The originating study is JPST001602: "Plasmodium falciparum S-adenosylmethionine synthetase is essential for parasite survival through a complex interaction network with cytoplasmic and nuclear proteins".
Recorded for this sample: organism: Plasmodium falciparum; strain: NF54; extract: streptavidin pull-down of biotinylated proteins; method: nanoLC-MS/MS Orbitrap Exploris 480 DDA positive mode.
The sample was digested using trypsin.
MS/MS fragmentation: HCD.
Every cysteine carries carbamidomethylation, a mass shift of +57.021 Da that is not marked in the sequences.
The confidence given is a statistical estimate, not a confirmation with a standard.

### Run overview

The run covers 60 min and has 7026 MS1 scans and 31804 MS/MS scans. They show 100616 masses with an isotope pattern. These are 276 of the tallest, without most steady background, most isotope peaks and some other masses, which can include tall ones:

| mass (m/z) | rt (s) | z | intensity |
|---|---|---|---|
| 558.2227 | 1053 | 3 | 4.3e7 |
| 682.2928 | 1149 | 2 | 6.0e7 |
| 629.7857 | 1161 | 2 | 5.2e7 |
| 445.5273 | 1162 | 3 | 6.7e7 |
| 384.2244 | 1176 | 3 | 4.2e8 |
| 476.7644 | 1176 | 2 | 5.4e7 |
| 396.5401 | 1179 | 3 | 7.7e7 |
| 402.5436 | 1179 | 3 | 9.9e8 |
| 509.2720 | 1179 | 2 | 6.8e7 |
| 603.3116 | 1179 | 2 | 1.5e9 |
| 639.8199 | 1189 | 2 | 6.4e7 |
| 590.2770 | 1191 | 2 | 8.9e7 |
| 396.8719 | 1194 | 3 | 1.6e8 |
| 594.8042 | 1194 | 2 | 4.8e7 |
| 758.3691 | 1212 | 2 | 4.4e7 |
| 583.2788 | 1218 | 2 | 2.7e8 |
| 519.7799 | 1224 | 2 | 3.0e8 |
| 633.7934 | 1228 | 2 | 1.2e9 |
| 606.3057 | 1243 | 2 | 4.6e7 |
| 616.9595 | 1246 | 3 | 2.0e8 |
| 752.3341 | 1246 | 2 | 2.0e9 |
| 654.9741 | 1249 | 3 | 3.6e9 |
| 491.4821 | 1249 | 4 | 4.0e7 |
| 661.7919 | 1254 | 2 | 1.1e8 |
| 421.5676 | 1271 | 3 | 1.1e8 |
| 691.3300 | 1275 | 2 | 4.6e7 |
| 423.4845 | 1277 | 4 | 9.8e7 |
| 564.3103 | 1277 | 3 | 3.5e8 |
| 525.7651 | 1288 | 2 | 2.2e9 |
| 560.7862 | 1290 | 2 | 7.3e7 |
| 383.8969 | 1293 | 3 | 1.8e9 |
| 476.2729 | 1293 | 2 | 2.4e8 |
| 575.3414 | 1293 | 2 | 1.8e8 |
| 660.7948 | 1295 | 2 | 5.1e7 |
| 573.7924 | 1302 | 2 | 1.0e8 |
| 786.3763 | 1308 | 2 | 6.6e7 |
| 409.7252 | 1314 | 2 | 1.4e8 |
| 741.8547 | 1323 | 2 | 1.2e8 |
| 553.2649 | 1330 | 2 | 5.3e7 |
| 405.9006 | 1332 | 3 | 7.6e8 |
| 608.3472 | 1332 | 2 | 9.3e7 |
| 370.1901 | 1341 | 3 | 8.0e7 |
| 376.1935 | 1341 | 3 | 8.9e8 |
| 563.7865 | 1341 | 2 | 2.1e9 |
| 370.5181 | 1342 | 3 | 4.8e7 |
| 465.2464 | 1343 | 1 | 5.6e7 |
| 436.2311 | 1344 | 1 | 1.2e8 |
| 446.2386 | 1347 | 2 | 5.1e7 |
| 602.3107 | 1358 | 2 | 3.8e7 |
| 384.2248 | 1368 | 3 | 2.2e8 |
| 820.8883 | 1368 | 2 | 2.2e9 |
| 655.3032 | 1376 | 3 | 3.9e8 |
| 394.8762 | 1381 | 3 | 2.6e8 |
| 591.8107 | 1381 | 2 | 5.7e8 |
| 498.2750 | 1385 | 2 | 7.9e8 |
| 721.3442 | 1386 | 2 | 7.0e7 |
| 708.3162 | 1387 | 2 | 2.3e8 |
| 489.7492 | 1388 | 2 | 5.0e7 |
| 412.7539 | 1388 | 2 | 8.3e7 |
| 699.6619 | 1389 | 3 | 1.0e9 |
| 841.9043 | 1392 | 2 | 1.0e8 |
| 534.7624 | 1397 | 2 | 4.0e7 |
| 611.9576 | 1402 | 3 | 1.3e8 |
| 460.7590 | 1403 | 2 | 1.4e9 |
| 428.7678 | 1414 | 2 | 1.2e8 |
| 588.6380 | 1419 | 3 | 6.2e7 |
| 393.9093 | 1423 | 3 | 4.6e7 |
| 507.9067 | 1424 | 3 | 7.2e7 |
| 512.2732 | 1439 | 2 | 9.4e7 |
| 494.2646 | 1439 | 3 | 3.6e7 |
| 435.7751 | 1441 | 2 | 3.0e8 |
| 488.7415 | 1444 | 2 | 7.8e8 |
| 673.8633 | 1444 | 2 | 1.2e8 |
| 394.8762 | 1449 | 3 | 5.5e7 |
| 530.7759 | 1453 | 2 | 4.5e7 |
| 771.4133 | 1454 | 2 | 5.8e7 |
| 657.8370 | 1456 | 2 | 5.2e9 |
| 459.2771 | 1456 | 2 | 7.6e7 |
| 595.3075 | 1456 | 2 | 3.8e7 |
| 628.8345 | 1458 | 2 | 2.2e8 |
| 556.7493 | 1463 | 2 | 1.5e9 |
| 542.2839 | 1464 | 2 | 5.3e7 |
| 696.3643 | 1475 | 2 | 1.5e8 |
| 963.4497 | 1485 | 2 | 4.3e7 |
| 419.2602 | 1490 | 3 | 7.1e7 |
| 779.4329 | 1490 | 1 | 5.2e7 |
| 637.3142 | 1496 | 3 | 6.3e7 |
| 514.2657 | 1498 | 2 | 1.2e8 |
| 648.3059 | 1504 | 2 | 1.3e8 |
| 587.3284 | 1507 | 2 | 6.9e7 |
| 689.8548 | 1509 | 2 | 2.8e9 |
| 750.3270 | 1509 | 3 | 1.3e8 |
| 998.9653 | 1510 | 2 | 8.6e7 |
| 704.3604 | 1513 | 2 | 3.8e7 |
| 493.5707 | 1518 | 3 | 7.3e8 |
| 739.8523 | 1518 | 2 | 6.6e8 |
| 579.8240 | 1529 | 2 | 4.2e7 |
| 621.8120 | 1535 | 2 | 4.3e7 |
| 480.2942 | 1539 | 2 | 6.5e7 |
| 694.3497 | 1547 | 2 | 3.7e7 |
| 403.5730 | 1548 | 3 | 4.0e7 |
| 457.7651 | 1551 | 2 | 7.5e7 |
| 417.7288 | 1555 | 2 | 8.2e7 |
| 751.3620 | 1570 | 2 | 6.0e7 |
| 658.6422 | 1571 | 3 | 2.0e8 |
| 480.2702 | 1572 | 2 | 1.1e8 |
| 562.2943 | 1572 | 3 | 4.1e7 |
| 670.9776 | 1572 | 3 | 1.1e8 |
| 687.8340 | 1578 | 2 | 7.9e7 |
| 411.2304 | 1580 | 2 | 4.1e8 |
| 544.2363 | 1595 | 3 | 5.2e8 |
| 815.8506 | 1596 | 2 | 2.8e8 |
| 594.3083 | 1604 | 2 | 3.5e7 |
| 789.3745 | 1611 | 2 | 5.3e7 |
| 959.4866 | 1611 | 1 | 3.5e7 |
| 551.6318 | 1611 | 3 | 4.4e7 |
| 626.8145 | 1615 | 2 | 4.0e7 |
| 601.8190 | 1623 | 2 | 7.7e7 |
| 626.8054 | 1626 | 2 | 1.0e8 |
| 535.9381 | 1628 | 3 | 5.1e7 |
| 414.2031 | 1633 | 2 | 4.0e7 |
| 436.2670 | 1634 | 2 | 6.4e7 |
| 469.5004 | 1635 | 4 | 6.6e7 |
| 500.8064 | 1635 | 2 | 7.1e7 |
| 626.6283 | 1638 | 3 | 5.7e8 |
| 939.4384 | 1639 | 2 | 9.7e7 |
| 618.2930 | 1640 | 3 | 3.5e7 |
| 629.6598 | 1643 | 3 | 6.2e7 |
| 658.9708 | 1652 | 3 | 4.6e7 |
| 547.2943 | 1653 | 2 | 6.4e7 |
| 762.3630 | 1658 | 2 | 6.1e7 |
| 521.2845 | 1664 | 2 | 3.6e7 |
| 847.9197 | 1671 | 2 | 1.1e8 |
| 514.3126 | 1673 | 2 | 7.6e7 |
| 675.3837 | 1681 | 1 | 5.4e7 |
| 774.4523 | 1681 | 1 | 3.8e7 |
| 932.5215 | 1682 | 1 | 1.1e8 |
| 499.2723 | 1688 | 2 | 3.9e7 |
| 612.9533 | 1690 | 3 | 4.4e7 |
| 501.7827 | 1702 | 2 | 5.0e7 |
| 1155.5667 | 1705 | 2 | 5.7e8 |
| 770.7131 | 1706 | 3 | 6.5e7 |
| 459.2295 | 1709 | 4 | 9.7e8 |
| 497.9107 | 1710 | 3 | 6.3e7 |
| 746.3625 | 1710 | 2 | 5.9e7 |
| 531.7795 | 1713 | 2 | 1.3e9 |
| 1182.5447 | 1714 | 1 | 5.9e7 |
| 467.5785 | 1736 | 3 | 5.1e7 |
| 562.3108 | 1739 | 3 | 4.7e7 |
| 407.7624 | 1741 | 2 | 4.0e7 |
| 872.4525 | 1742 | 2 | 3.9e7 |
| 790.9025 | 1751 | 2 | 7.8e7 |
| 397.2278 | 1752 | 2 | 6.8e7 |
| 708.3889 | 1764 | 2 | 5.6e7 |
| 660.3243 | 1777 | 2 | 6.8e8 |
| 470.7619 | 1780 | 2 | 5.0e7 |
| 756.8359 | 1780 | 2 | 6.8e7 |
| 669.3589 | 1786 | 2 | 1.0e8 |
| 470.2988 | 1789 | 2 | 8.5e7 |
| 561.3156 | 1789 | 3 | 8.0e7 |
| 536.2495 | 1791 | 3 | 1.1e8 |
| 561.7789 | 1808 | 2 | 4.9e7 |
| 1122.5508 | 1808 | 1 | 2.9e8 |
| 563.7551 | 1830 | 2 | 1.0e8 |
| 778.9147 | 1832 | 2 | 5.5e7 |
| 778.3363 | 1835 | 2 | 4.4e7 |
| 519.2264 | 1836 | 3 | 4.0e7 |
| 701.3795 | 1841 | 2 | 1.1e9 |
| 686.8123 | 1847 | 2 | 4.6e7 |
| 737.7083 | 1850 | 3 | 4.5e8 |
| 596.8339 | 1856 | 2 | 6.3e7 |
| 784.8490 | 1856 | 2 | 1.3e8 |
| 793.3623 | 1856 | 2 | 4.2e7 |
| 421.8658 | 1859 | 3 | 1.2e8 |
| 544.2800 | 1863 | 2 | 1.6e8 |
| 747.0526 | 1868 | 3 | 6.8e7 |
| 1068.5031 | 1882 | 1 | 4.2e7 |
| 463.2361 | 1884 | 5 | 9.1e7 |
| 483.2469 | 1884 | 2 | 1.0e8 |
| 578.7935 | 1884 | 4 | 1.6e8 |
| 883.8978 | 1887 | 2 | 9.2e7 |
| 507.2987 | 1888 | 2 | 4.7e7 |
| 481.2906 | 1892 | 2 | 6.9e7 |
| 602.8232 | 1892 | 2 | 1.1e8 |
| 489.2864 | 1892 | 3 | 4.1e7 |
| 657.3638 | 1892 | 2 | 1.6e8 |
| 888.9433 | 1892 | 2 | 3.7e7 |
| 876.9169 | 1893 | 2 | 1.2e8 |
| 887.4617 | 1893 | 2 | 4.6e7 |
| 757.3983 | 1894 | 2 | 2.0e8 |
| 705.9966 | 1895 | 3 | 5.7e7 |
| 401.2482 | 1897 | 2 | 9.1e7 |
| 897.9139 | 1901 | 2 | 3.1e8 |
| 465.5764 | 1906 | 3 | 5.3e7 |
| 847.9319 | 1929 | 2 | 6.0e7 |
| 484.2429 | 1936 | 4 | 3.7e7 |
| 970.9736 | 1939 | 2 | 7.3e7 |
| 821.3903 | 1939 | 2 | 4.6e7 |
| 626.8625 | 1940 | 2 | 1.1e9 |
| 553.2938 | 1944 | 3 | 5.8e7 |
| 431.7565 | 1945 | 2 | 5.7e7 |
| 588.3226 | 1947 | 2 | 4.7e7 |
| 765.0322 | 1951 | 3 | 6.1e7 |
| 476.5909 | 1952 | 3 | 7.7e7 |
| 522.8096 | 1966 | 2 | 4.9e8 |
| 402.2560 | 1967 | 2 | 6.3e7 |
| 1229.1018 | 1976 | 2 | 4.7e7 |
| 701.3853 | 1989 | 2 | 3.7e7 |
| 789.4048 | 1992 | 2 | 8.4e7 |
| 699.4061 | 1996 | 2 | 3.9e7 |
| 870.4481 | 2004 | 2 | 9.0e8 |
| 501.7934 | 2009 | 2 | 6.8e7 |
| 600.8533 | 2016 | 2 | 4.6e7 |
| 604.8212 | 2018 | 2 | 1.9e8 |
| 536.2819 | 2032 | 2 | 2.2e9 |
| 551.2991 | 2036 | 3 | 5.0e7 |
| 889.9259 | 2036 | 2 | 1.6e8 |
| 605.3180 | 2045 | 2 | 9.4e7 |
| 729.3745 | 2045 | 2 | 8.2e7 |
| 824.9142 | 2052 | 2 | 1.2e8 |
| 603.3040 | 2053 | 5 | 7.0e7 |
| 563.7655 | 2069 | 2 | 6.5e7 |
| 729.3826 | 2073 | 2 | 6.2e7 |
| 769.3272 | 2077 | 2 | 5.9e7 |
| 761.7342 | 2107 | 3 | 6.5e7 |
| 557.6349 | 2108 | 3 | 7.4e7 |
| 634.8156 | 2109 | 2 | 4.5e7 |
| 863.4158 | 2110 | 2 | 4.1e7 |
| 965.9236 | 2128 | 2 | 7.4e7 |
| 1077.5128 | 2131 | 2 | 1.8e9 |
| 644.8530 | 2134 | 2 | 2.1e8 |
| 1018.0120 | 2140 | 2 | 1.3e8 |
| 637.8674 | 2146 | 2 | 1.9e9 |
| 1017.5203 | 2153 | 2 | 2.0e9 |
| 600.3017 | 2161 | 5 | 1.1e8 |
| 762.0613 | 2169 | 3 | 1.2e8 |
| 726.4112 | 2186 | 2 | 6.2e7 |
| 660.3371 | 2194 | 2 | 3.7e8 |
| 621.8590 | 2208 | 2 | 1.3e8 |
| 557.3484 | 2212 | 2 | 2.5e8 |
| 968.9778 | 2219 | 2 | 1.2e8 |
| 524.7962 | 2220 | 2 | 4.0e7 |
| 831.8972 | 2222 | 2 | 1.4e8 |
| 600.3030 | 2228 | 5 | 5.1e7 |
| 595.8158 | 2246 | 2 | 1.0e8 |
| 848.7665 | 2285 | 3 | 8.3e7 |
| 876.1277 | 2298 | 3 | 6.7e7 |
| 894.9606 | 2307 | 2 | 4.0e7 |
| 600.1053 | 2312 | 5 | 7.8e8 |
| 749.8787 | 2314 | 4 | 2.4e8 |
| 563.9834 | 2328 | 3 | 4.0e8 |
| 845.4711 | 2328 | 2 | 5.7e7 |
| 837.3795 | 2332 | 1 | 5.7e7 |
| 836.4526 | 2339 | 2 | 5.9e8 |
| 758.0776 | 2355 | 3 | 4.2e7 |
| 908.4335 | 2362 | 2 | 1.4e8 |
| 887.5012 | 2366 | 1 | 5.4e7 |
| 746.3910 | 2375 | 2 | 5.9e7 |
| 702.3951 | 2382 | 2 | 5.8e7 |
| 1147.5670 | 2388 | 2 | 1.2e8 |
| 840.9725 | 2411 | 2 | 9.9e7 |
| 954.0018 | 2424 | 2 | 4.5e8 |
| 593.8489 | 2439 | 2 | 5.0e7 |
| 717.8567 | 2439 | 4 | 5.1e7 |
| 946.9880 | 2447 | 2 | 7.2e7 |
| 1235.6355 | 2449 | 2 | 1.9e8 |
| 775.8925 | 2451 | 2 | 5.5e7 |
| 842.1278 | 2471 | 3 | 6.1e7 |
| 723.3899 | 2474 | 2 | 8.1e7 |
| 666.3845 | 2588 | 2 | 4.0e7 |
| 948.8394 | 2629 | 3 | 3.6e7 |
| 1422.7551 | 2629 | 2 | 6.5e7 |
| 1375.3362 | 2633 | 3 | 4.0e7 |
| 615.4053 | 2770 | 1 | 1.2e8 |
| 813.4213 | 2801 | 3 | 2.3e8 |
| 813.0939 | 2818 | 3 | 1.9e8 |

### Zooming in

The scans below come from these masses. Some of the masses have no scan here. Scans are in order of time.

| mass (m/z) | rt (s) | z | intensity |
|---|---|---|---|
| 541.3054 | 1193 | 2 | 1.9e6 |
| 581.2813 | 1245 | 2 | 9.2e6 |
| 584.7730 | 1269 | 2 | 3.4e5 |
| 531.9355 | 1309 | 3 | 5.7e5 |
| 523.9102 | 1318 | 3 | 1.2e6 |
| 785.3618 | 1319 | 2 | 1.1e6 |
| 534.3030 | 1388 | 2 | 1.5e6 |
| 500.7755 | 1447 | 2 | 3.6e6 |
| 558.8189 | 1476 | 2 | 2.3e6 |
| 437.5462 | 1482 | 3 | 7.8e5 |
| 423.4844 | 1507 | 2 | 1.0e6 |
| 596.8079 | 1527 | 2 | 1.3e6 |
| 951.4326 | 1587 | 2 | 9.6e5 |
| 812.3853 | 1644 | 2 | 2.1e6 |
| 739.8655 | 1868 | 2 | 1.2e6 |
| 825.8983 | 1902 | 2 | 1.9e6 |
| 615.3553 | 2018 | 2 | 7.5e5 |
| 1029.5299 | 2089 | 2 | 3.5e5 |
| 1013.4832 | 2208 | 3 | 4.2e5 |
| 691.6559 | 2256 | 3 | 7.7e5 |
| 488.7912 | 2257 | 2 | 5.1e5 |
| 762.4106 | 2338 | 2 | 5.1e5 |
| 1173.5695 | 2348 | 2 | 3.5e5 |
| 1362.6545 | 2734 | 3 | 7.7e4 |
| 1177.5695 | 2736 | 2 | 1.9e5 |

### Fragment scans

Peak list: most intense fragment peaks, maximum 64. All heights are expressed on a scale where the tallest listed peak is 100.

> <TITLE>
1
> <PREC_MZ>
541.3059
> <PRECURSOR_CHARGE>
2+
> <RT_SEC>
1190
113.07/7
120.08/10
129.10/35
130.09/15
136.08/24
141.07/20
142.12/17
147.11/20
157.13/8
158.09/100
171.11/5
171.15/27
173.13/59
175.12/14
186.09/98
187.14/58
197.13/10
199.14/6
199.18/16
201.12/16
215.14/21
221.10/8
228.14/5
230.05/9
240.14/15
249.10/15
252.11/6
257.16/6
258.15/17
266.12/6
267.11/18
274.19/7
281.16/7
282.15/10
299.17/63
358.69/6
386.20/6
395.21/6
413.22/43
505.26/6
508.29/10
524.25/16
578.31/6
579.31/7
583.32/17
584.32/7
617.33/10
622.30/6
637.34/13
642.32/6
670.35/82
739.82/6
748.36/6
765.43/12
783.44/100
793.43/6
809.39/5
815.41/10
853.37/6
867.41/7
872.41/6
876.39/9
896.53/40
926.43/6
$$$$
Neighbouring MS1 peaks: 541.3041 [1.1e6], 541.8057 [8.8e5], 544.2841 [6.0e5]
Peak identities:
147.11  y_1
413.22  y_3
583.32  y_5
670.35  y_6
783.44  y_7
896.53  y_8
186.09  b_2
299.17  b_3
129.10  y_1-H2O
130.09  y_1-NH3
258.15  y_2-H2O
508.29  y_4-H2O
765.43  y_7-H2O
281.16  b_3-H2O
282.15  b_3-NH3
158.09  a_2
171.11  internal-GI
173.13  internal-IS-CO
201.12  internal-IS
249.10  internal-HE-H2O
267.11  internal-HE
Best match: NAIISGIHEK (high)

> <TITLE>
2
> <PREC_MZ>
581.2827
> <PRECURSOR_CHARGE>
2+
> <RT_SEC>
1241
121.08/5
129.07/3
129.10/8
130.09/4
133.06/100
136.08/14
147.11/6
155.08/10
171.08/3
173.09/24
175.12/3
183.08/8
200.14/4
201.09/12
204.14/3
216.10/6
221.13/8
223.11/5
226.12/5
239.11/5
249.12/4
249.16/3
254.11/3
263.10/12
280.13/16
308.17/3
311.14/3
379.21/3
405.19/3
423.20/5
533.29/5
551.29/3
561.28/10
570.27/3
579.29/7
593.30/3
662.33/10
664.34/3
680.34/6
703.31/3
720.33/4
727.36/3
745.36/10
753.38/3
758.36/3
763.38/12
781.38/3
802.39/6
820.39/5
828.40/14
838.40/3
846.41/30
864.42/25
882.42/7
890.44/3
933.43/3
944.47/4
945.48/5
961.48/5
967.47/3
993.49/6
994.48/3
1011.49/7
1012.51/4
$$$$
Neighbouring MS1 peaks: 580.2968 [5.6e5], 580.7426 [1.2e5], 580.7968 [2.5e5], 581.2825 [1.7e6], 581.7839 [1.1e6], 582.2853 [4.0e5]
Peak identities:
133.06  y_1
280.13  y_2
720.33  y_6
890.44  y_8
961.48  y_9
201.09  b_2
579.29  b_6
680.34  b_7
781.38  b_8
882.42  b_9
263.10  y_2-NH3
703.31  y_6-NH3
183.08  b_2-H2O
254.11  b_3-H2O
311.14  b_4-H2O
561.28  b_6-H2O
662.33  b_7-H2O
763.38  b_8-H2O
864.42  b_9-H2O
1011.49  b_10-H2O
173.09  a_2
129.07  internal-AG
221.13  internal-TF-CO
239.11  internal-HT
249.12  internal-TF
308.17  internal-GIH
379.21  internal-AGIH
Best match: EAAGIHTTTFN (high)

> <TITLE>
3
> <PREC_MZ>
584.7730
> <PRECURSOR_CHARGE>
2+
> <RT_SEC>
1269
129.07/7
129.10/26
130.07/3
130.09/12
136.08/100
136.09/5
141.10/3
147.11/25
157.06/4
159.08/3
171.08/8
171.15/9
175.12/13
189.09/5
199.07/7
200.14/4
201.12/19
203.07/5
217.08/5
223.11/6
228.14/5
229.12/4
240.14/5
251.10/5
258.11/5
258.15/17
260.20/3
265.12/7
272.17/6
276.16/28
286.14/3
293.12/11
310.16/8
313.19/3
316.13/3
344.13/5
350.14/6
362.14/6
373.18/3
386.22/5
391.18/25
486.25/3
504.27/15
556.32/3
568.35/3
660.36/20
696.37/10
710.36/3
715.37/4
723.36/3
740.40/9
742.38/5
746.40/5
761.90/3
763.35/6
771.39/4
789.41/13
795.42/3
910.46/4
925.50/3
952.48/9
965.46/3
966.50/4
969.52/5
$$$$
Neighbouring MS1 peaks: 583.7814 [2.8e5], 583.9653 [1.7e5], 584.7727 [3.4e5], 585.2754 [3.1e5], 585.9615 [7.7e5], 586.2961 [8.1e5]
Peak identities:
147.11  y_1
276.16  y_2
391.18  y_3
504.27  y_4
660.36  y_6
789.41  y_7
217.08  b_2
129.10  y_1-H2O
130.09  y_1-NH3
258.15  y_2-H2O
373.18  y_3-H2O
486.25  y_4-H2O
771.39  y_7-H2O
199.07  b_2-H2O
362.14  b_3-H2O
189.09  a_2
201.12  internal-LN[Deamidated]-CO
223.11  internal-SY-CO
229.12  internal-LN[Deamidated]
251.10  internal-SY
265.12  internal-YE-CO
293.12  internal-YE
350.14  internal-YEG
136.08  Y immonium
Best match: ESYEGVLN[Deamidated]EK (high)

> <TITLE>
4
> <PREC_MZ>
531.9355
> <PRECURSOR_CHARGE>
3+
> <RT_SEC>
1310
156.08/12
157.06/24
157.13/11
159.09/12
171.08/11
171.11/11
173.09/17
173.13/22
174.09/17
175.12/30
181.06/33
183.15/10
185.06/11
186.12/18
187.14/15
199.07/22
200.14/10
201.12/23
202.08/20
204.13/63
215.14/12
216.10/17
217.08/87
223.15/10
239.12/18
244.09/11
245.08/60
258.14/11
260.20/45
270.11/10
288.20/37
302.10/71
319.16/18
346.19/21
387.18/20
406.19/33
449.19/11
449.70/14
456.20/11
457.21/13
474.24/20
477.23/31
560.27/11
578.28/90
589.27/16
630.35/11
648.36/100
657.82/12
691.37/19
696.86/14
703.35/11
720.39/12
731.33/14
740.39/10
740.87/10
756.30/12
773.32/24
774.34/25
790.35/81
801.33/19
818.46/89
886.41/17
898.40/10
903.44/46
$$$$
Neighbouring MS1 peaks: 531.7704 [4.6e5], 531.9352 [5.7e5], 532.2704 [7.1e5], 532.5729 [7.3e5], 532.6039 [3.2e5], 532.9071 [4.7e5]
Peak identities:
204.13  y_2
319.16  y_3
406.19  y_4
477.23  y_5
239.12  y_5(2+)
578.28  y_6
691.37  y_7
346.19  y_7(2+)
696.86  y_13(2+)
202.08  b_2
790.35  b_7
903.44  b_8
186.12  y_2-H2O
560.27  y_6-H2O
185.06  b_2-NH3
773.32  b_7-NH3
886.41  b_8-NH3
174.09  a_2
270.11  internal-PGD
Best match: NSYRPGDIITASN[Deamidated]GK (high)

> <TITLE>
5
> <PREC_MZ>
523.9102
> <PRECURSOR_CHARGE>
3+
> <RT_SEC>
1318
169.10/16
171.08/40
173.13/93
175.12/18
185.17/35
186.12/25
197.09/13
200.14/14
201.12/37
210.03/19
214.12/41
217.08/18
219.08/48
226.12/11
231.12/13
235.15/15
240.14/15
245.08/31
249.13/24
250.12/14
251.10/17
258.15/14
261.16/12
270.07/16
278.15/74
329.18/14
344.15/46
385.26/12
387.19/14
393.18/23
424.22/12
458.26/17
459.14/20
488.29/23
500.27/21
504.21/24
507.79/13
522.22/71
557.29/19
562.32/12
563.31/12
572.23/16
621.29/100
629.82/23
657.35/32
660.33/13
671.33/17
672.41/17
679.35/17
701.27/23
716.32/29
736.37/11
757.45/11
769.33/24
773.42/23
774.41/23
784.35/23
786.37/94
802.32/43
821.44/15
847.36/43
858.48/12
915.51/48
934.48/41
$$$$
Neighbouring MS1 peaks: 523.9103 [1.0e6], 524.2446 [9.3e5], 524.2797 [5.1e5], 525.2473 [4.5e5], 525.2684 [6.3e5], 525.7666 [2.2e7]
Peak identities:
278.15  y_2
393.18  y_3
197.09  y_3(2+)
522.22  y_4
621.29  y_5
784.35  y_6
258.15  b_2
387.19  b_3
500.27  b_4
557.29  b_5
671.33  b_6
786.37  b_7
504.21  y_4-H2O
240.14  b_2-H2O
769.33  b_7-NH3
344.15  internal-VED
Best match: KEELGNDYVEDMK (high)

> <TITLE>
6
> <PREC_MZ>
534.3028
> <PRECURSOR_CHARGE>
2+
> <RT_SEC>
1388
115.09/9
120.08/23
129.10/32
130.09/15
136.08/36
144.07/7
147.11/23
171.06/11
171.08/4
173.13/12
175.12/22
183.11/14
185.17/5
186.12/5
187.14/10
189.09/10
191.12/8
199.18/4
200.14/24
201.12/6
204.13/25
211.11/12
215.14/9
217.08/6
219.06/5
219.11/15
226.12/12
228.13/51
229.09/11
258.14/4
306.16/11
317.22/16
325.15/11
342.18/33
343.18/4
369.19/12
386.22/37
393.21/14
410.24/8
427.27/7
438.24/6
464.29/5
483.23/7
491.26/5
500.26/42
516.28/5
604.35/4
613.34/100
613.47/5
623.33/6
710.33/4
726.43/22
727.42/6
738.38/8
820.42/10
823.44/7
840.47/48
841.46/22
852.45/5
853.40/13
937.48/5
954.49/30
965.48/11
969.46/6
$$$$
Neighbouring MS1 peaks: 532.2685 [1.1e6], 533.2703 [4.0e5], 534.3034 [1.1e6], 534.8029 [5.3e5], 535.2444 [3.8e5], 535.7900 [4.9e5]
Peak identities:
175.12  y_1
386.22  y_3
500.26  y_4
613.34  y_5
726.43  y_6
840.47  y_7
228.13  b_2
342.18  b_3
369.19  y_3-NH3
483.23  y_4-NH3
823.44  y_7-NH3
937.48  y_8-NH3
211.11  b_2-NH3
325.15  b_3-NH3
438.24  b_4-NH3
200.14  a_2
229.09  internal-NN
Best match: LNNILNPNR (high)

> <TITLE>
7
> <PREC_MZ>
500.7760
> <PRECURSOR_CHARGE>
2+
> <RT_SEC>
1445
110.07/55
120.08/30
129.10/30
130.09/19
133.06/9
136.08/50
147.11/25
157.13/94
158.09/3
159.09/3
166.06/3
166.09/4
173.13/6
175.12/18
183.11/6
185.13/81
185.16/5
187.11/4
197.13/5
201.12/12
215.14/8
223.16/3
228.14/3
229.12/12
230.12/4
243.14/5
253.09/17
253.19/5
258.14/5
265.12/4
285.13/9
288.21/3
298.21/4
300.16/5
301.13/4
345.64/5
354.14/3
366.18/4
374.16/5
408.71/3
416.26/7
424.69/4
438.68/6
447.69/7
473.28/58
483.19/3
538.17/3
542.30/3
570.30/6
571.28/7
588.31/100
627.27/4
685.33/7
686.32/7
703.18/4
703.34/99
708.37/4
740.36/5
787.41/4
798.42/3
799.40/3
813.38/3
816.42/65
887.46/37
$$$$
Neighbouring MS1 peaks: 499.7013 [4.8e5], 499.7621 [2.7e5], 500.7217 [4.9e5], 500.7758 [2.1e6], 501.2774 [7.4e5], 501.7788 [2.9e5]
Peak identities:
147.11  y_1
703.34  y_6
816.42  y_7
408.71  y_7(2+)
887.46  y_8
185.13  b_2
298.21  b_3
129.10  y_1-H2O
130.09  y_1-NH3
685.33  y_6-H2O
686.32  y_6-NH3
798.42  y_7-H2O
799.40  y_7-NH3
157.13  a_2
159.09  W immonium
Best match: LALWEGPSK (low)

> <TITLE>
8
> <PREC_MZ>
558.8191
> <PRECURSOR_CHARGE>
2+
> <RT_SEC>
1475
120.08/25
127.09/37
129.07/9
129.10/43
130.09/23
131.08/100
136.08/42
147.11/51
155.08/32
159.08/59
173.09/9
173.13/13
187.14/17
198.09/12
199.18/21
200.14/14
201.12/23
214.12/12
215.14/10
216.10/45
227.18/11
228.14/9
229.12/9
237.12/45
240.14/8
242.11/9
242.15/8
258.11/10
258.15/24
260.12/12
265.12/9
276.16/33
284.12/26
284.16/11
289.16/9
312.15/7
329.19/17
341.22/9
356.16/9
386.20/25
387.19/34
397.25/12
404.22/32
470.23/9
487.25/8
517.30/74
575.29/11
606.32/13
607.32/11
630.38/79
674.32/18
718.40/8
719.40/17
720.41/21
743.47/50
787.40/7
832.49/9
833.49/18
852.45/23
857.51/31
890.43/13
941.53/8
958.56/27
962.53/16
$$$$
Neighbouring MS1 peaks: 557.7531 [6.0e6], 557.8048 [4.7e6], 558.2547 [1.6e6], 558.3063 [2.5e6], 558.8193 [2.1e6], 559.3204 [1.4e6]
Peak identities:
147.11  y_1
276.16  y_2
404.22  y_3
517.30  y_4
630.38  y_5
743.47  y_6
857.51  y_7
958.56  y_8
159.08  b_2
260.12  b_3
487.25  b_5
129.10  y_1-H2O
130.09  y_1-NH3
258.15  y_2-H2O
386.20  y_3-H2O
387.19  y_3-NH3
941.53  y_8-NH3
242.11  b_3-H2O
356.16  b_4-H2O
470.23  b_5-NH3
131.08  a_2
155.08  internal-AT-H2O
173.09  internal-AT
198.09  internal-TN-H2O
199.18  internal-LL-CO
200.14  internal-NL-CO
216.10  internal-TN
227.18  internal-LL
228.14  internal-NL
242.15  internal-IQ
258.11  internal-QE
341.22  internal-NLL
Best match: SATNLLIQEK (high)

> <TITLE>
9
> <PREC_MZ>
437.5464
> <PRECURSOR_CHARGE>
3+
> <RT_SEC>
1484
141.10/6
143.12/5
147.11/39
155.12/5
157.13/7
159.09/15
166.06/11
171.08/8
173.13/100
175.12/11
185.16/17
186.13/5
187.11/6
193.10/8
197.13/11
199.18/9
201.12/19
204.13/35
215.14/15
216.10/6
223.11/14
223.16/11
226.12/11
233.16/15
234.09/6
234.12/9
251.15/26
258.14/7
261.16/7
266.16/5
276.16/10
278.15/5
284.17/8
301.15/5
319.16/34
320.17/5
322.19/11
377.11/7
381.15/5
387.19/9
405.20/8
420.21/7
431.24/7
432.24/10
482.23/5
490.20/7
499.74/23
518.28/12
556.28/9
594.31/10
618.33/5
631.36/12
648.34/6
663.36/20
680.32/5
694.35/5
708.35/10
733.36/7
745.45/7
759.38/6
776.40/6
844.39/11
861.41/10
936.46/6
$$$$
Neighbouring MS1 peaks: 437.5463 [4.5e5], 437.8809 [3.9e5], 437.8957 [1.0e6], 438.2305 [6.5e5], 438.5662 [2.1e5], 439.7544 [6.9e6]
Peak identities:
147.11  y_1
284.17  y_2
431.24  y_3
594.31  y_4
708.35  y_5
936.46  y_7
490.20  b_4
266.16  y_2-H2O
Best match: LCTDINYFHK (fairly high)

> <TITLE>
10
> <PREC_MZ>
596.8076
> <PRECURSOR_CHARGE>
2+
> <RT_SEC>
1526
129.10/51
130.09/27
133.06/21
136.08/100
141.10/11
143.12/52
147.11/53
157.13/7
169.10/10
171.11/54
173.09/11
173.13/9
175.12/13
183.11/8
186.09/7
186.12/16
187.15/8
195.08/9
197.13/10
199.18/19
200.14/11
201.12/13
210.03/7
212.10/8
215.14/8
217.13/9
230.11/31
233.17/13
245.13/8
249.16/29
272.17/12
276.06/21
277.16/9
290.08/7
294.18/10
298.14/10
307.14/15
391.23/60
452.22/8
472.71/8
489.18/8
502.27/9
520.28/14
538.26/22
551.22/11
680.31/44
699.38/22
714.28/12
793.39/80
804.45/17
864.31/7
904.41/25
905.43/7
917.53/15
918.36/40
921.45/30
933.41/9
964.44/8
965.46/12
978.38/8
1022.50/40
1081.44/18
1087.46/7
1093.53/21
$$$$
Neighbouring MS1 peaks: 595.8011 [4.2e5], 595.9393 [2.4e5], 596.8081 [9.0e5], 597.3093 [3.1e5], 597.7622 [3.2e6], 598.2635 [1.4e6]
Peak identities: no ion series assigned
Best match: unidentified

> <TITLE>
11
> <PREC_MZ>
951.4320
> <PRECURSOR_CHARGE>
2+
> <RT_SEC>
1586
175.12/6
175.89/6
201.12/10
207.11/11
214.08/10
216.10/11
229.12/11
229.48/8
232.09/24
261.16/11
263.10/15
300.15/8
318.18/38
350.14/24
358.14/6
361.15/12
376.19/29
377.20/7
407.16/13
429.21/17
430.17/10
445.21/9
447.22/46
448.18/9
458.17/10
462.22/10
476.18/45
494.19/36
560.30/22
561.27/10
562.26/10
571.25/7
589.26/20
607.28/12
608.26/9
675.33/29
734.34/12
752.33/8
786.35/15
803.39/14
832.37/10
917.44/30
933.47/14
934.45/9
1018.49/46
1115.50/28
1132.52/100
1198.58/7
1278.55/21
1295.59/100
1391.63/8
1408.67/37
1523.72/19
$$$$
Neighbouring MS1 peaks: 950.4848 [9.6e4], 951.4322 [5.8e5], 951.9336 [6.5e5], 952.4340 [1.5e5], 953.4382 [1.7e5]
Peak identities:
261.16  y_2
318.18  y_3
447.22  y_4
560.30  y_5
675.33  y_6
803.39  y_7
917.44  y_8
1018.49  y_9
1132.52  y_10
1295.59  y_11
1408.67  y_12
232.09  b_3
494.19  b_5
607.28  b_6
429.21  y_4-H2O
1115.50  y_10-NH3
1278.55  y_11-NH3
1391.63  y_12-NH3
214.08  b_3-H2O
361.15  b_4-H2O
476.18  b_5-H2O
589.26  b_6-H2O
752.33  b_7-H2O
201.12  internal-DL-CO
216.10  internal-NT
229.12  internal-DL
263.10  internal-FD
300.15  internal-IEG
350.14  internal-SFD
358.14  internal-NQD
376.19  internal-FDL
407.16  internal-GSFD
Best match: SGSFDLYNTNQDIEGNK (high)

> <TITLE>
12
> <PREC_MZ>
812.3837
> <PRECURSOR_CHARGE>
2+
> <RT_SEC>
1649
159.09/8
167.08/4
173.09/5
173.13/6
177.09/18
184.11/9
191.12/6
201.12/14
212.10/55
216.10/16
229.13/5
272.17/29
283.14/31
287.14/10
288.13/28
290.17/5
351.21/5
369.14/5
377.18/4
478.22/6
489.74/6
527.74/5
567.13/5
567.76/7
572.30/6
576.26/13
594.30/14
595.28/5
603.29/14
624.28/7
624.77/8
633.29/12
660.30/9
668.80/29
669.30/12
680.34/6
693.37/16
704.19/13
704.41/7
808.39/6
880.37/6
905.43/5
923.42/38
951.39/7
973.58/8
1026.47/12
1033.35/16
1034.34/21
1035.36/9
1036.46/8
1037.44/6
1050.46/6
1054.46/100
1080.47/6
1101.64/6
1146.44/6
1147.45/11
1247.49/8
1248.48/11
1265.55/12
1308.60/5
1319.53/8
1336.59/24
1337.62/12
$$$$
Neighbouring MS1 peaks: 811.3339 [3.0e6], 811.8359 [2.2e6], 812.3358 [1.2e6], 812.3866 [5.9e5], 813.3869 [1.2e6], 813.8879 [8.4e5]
Peak identities: no ion series assigned
Best match: no peptide assigned

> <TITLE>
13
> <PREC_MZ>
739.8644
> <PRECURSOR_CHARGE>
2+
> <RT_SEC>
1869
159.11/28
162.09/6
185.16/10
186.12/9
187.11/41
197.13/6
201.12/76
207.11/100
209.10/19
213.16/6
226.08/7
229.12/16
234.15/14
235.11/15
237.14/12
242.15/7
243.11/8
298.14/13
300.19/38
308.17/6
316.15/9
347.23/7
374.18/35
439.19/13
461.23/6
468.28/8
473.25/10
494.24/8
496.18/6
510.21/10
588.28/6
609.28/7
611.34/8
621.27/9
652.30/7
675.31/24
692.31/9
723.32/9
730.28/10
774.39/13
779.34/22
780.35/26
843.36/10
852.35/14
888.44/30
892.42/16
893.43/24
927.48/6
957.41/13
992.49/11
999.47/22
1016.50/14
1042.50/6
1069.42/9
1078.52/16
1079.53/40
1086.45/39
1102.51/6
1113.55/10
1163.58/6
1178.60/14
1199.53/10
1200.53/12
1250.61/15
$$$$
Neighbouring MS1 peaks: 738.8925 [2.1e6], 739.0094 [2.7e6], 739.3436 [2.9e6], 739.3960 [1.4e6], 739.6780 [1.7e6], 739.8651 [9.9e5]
Peak identities:
234.15  y_2
347.23  y_3
611.34  y_5
888.44  y_7
1016.50  y_8
1163.58  y_9
1250.61  y_10
229.12  b_2
316.15  b_3
999.47  y_8-NH3
298.14  b_3-H2O
201.12  a_2
Best match: DISFQNYTYLSK (high)
Likely co-fragmented peptide: SVLVSVLSACGQEK/2 at m/z 738.89, with b_2 187.11, b_3 300.19, y_4 461.23, y_5 621.27, y_6 692.31, y_7 779.34, y_8 892.42, y_10 1078.52

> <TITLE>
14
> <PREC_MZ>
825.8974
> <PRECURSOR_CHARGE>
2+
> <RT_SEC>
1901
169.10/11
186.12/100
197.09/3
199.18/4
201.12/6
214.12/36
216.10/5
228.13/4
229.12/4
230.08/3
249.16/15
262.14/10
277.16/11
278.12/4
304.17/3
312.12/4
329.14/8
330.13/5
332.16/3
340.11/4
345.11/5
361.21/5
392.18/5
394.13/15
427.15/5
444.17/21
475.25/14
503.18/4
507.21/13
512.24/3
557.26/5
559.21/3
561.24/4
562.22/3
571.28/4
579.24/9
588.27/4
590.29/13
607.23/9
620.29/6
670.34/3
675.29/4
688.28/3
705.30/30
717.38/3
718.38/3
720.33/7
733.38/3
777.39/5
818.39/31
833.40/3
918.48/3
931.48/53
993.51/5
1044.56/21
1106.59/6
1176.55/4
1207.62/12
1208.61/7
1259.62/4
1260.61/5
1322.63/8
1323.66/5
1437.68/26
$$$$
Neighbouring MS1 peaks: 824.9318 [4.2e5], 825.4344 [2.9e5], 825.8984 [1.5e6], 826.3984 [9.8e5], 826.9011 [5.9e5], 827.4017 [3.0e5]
Peak identities:
262.14  y_2
361.21  y_3
475.25  y_4
590.29  y_5
705.30  y_6
818.39  y_7
931.48  y_8
1044.56  y_9
1207.62  y_10
1322.63  y_11
1437.68  y_12
214.12  b_2
329.14  b_3
444.17  b_4
607.23  b_5
720.33  b_6
833.40  b_7
1176.55  b_10
688.28  y_6-NH3
197.09  b_2-NH3
312.12  b_3-NH3
427.15  b_4-NH3
186.12  a_2
579.24  a_5
201.12  internal-ID-CO
229.12  internal-ID
230.08  internal-DN
249.16  internal-YI-CO
277.16  internal-YI
330.13  internal-VDD
345.11  internal-DDN
392.18  internal-DYI
394.13  internal-DDY
507.21  internal-DDYI
Best match: NVDDYILIDDNVDK (high)

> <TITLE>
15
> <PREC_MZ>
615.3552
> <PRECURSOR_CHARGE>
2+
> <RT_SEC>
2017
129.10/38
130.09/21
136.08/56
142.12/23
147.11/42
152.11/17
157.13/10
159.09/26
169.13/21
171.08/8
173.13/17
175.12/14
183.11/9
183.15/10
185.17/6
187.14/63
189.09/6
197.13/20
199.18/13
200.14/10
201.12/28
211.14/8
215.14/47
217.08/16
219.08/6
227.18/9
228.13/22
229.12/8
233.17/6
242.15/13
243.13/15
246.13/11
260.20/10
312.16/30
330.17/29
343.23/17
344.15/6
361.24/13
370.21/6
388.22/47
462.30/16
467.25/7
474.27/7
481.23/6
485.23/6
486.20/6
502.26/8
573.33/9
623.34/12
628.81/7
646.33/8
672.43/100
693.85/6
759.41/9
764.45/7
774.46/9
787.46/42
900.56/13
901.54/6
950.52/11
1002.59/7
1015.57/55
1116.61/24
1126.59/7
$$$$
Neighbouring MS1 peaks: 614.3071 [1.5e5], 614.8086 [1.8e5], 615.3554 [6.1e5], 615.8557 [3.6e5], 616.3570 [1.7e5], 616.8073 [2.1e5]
Peak identities:
147.11  y_1
260.20  y_2
361.24  y_3
462.30  y_4
672.43  y_6
787.46  y_7
900.56  y_8
1015.57  y_9
1116.61  y_10
215.14  b_2
330.17  b_3
129.10  y_1-H2O
130.09  y_1-NH3
343.23  y_3-H2O
197.13  b_2-H2O
312.16  b_3-H2O
187.14  a_2
183.15  internal-PL-CO
189.09  internal-TD-CO
201.12  internal-DI-CO
211.14  internal-PL
217.08  internal-TD
229.12  internal-DI
Best match: LTDIDPLTTLK (high)

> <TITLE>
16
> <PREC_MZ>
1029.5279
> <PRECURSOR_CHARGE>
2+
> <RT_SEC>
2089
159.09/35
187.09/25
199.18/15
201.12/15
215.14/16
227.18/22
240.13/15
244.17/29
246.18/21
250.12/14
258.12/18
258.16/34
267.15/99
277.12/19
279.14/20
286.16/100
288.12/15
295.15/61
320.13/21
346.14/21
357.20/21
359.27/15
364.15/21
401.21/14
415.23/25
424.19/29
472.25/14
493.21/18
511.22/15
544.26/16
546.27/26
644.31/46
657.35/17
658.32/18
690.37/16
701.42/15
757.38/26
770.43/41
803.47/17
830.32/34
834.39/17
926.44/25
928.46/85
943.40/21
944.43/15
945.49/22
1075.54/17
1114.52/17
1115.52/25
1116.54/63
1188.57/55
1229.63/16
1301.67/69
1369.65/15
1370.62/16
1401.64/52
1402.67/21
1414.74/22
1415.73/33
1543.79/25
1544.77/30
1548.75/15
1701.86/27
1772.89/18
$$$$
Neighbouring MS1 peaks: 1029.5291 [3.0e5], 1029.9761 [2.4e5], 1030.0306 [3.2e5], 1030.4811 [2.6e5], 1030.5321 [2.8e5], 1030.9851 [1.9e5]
Peak identities:
246.18  y_2
359.27  y_3
701.42  y_6
945.49  y_8
1188.57  y_10
1301.67  y_11
1414.74  y_12
1543.79  y_13
1701.86  y_15
1772.89  y_16
286.16  b_2
357.20  b_3
644.31  b_6
757.38  b_7
928.46  y_8-NH3
258.16  a_2
288.12  internal-SAE
159.09  W immonium
1415.73  y_12 M+1
Best match: VWASAEIINEDEDNIIVK (high)

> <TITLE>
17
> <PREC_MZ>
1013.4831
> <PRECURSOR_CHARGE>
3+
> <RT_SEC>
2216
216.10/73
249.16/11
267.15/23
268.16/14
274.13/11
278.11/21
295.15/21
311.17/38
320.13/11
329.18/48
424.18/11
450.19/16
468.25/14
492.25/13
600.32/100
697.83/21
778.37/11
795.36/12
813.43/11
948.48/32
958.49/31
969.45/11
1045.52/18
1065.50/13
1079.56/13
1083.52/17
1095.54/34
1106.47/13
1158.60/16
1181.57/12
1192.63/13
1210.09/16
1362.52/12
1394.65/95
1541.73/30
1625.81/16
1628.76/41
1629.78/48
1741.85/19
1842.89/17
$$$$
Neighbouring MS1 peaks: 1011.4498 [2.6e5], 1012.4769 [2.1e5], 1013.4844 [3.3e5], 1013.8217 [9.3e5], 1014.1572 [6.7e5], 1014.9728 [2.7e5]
Peak identities:
600.32  y_5
948.48  y_8
1095.54  y_9
1394.65  y_12
697.83  y_12(2+)
1541.73  y_13
1628.76  y_14
1842.89  y_16
216.10  b_2
329.18  b_3
492.25  b_4
1741.85  b_16
311.17  b_3-H2O
278.11  internal-YN
Best match: NTLYEGGIYNATLSFPSDFPNHPPQMK (fairly high)

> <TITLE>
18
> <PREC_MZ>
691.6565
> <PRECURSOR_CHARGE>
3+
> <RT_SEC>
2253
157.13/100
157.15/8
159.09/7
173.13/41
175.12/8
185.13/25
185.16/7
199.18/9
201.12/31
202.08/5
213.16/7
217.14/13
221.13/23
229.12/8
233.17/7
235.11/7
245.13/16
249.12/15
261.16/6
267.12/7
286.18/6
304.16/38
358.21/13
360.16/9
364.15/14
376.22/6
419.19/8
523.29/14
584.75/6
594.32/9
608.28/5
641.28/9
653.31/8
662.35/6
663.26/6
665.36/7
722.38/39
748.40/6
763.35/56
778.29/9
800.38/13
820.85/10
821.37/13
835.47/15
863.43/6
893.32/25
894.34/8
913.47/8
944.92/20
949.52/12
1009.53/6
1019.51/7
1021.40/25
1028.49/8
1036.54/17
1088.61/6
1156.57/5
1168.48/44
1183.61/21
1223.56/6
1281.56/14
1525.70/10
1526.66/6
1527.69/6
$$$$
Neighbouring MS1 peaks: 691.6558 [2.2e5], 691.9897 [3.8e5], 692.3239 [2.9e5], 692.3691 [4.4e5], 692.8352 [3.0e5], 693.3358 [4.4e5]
Peak identities:
175.12  y_1
304.16  y_2
419.19  y_3
663.26  y_5
778.29  y_6
893.32  y_7
1021.40  y_8
1168.48  y_9
584.75  y_9(2+)
1281.56  y_10
641.28  y_10(2+)
1525.70  y_12
763.35  y_12(2+)
820.85  y_13(2+)
944.92  y_15(2+)
185.13  b_2
286.18  b_3
157.13  a_2
217.14  internal-PF-CO
221.13  internal-TF-CO
245.13  internal-PF
249.12  internal-TF
358.21  internal-PFL
360.16  internal-FDP
364.15  internal-TFD
748.40  internal-PFLFKD
Best match: AITFDPFLFKDDEDDER (high)

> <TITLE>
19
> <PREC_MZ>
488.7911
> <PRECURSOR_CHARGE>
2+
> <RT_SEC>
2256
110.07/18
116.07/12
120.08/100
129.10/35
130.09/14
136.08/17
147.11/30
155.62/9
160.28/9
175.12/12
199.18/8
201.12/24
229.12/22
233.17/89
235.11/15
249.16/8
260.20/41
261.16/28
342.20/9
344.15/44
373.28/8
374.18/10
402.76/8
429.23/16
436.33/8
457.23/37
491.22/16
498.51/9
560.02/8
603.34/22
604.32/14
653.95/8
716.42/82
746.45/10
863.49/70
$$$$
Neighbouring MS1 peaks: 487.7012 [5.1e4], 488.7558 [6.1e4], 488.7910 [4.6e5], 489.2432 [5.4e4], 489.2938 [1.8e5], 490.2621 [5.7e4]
Peak identities:
147.11  y_1
261.16  b_2
603.34  b_4
716.42  b_5
129.10  y_1-H2O
130.09  y_1-NH3
233.17  a_2
120.08  F immonium
Best match: FIRWLNK (low); alternatively LFDVIELK (very low)

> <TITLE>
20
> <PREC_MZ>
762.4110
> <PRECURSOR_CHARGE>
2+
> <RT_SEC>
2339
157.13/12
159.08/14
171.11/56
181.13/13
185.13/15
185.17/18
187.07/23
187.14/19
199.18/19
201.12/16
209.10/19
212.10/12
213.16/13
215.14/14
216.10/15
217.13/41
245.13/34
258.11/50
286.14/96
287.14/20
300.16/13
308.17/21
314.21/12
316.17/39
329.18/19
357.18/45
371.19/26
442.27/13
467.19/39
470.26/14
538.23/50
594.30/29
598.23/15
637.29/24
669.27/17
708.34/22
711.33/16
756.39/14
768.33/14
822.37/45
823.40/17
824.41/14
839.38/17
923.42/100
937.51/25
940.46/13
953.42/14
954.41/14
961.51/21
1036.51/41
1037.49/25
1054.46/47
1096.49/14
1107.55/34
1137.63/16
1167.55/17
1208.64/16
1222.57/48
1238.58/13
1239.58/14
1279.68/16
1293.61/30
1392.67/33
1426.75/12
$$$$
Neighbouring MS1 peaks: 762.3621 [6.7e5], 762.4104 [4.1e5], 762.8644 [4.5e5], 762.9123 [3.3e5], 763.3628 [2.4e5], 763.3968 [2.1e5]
Peak identities:
711.33  y_6
824.41  y_7
937.51  y_8
1137.63  y_10
1208.64  y_11
1279.68  y_12
1426.75  y_13
245.13  b_2
316.17  b_3
217.13  a_2
Best match: PFAASIIISSFNEK (medium)

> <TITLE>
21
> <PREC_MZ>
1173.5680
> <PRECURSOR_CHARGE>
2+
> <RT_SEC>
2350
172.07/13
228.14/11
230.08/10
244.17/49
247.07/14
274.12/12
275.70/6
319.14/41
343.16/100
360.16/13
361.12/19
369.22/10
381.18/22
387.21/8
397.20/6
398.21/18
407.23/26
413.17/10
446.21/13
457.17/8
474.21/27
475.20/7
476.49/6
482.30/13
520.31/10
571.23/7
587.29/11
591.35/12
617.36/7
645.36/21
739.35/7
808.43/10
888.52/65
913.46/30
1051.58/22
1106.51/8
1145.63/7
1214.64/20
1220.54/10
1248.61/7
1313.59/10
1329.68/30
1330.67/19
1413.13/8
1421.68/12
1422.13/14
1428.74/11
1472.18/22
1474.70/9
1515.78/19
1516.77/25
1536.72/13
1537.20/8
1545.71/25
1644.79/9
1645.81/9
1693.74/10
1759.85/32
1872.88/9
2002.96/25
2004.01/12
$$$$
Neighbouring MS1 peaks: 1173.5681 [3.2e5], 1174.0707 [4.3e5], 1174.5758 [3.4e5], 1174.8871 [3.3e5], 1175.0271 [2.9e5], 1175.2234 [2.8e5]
Peak identities:
244.17  y_2
407.23  y_3
520.31  y_4
591.35  y_5
888.52  y_8
1051.58  y_9
1214.64  y_10
1329.68  y_11
1428.74  y_12
1515.78  y_13
1759.85  y_15
2004.01  y_17
228.14  b_2
343.16  b_3
474.21  b_4
587.29  b_5
457.17  b_4-NH3
446.21  a_4
230.08  internal-ND
247.07  internal-DM
360.16  internal-DMI
361.12  internal-NDM
369.22  internal-PSLA
482.30  internal-PSLAL
645.36  internal-PSLALY
1516.77  y_13 M+1
Best match: LNDMIDESVDYYPSLALYPK (high)

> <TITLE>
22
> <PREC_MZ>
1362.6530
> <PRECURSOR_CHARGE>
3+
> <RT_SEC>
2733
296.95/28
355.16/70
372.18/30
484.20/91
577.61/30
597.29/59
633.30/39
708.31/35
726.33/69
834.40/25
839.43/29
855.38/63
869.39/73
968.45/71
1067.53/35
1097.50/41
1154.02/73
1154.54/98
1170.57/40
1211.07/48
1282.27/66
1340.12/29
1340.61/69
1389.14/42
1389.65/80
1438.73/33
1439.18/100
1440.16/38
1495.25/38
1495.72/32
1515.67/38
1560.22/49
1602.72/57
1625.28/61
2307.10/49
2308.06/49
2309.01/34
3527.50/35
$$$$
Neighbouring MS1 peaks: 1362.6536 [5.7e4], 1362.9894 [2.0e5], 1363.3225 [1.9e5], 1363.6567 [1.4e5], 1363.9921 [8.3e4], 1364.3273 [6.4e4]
Peak identities:
869.39  y_7
1170.57  y_10
1515.67  y_13
1602.72  y_14
2307.10  y_20
1154.02  y_20(2+)
1389.14  y_24(2+)
1495.25  y_26(2+)
597.29  b_5
726.33  b_6
839.43  b_7
968.45  b_8
1097.50  b_9
708.31  b_6-H2O
355.16  internal-PQE
372.18  internal-EEI
484.20  internal-PQEE
1389.65  y_24(2+) M+1
Best match: ELPQEEIEEIVVEELPIDEHLSSEETTVTEEDTFK (fairly high)

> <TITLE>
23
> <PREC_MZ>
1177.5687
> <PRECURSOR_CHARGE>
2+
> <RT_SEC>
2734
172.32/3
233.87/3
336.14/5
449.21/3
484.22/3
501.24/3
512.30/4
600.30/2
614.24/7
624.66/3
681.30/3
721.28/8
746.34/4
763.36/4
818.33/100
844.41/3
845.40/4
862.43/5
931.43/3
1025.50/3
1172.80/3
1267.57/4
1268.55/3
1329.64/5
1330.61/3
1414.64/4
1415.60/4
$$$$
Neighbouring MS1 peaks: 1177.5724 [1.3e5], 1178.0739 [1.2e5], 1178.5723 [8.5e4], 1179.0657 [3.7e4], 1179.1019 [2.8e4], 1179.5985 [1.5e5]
Peak identities:
336.14  y_2
721.28  y_6
818.33  y_7
931.43  y_8
1329.64  y_12
600.30  b_6
763.36  b_7
862.43  b_8
1025.50  b_9
746.34  b_7-NH3
844.41  b_8-H2O
845.40  b_8-NH3
614.24  internal-PPAGCM
Best match: VLNSADYVYPSTLLPPAGCMW (fairly high)

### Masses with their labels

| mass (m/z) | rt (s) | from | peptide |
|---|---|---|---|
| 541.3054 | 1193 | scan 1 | NAIISGIHEK |
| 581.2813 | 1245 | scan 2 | EAAGIHTTTFN |
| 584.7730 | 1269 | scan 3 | ESYEGVLN[Deamidated]EK |
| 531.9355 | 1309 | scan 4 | NSYRPGDIITASN[Deamidated]GK |
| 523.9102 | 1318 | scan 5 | KEELGNDYVEDMK |
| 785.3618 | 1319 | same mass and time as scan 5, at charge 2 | KEELGNDYVEDMK |
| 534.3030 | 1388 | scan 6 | LNNILNPNR |
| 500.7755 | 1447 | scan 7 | LALWEGPSK (only a guess) |
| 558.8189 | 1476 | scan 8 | SATNLLIQEK |
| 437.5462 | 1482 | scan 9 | LCTDINYFHK |
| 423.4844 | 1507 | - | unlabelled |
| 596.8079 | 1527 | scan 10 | unlabelled |
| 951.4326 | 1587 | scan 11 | SGSFDLYNTNQDIEGNK |
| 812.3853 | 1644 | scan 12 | unlabelled |
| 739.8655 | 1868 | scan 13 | DISFQNYTYLSK |
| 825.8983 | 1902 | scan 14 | NVDDYILIDDNVDK |
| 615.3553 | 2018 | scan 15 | LTDIDPLTTLK |
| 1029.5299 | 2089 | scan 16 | VWASAEIINEDEDNIIVK |
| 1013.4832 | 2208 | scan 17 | NTLYEGGIYNATLSFPSDFPNHPPQMK |
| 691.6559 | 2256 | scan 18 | AITFDPFLFKDDEDDER |
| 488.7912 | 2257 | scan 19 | FIRWLNK (uncertain) |
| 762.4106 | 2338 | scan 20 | PFAASIIISSFNEK (uncertain) |
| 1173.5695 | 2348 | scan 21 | LNDMIDESVDYYPSLALYPK |
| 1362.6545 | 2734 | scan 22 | ELPQEEIEEIVVEELPIDEHLSSEETTVTEEDTFK |
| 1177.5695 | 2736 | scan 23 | VLNSADYVYPSTLLPPAGCMW |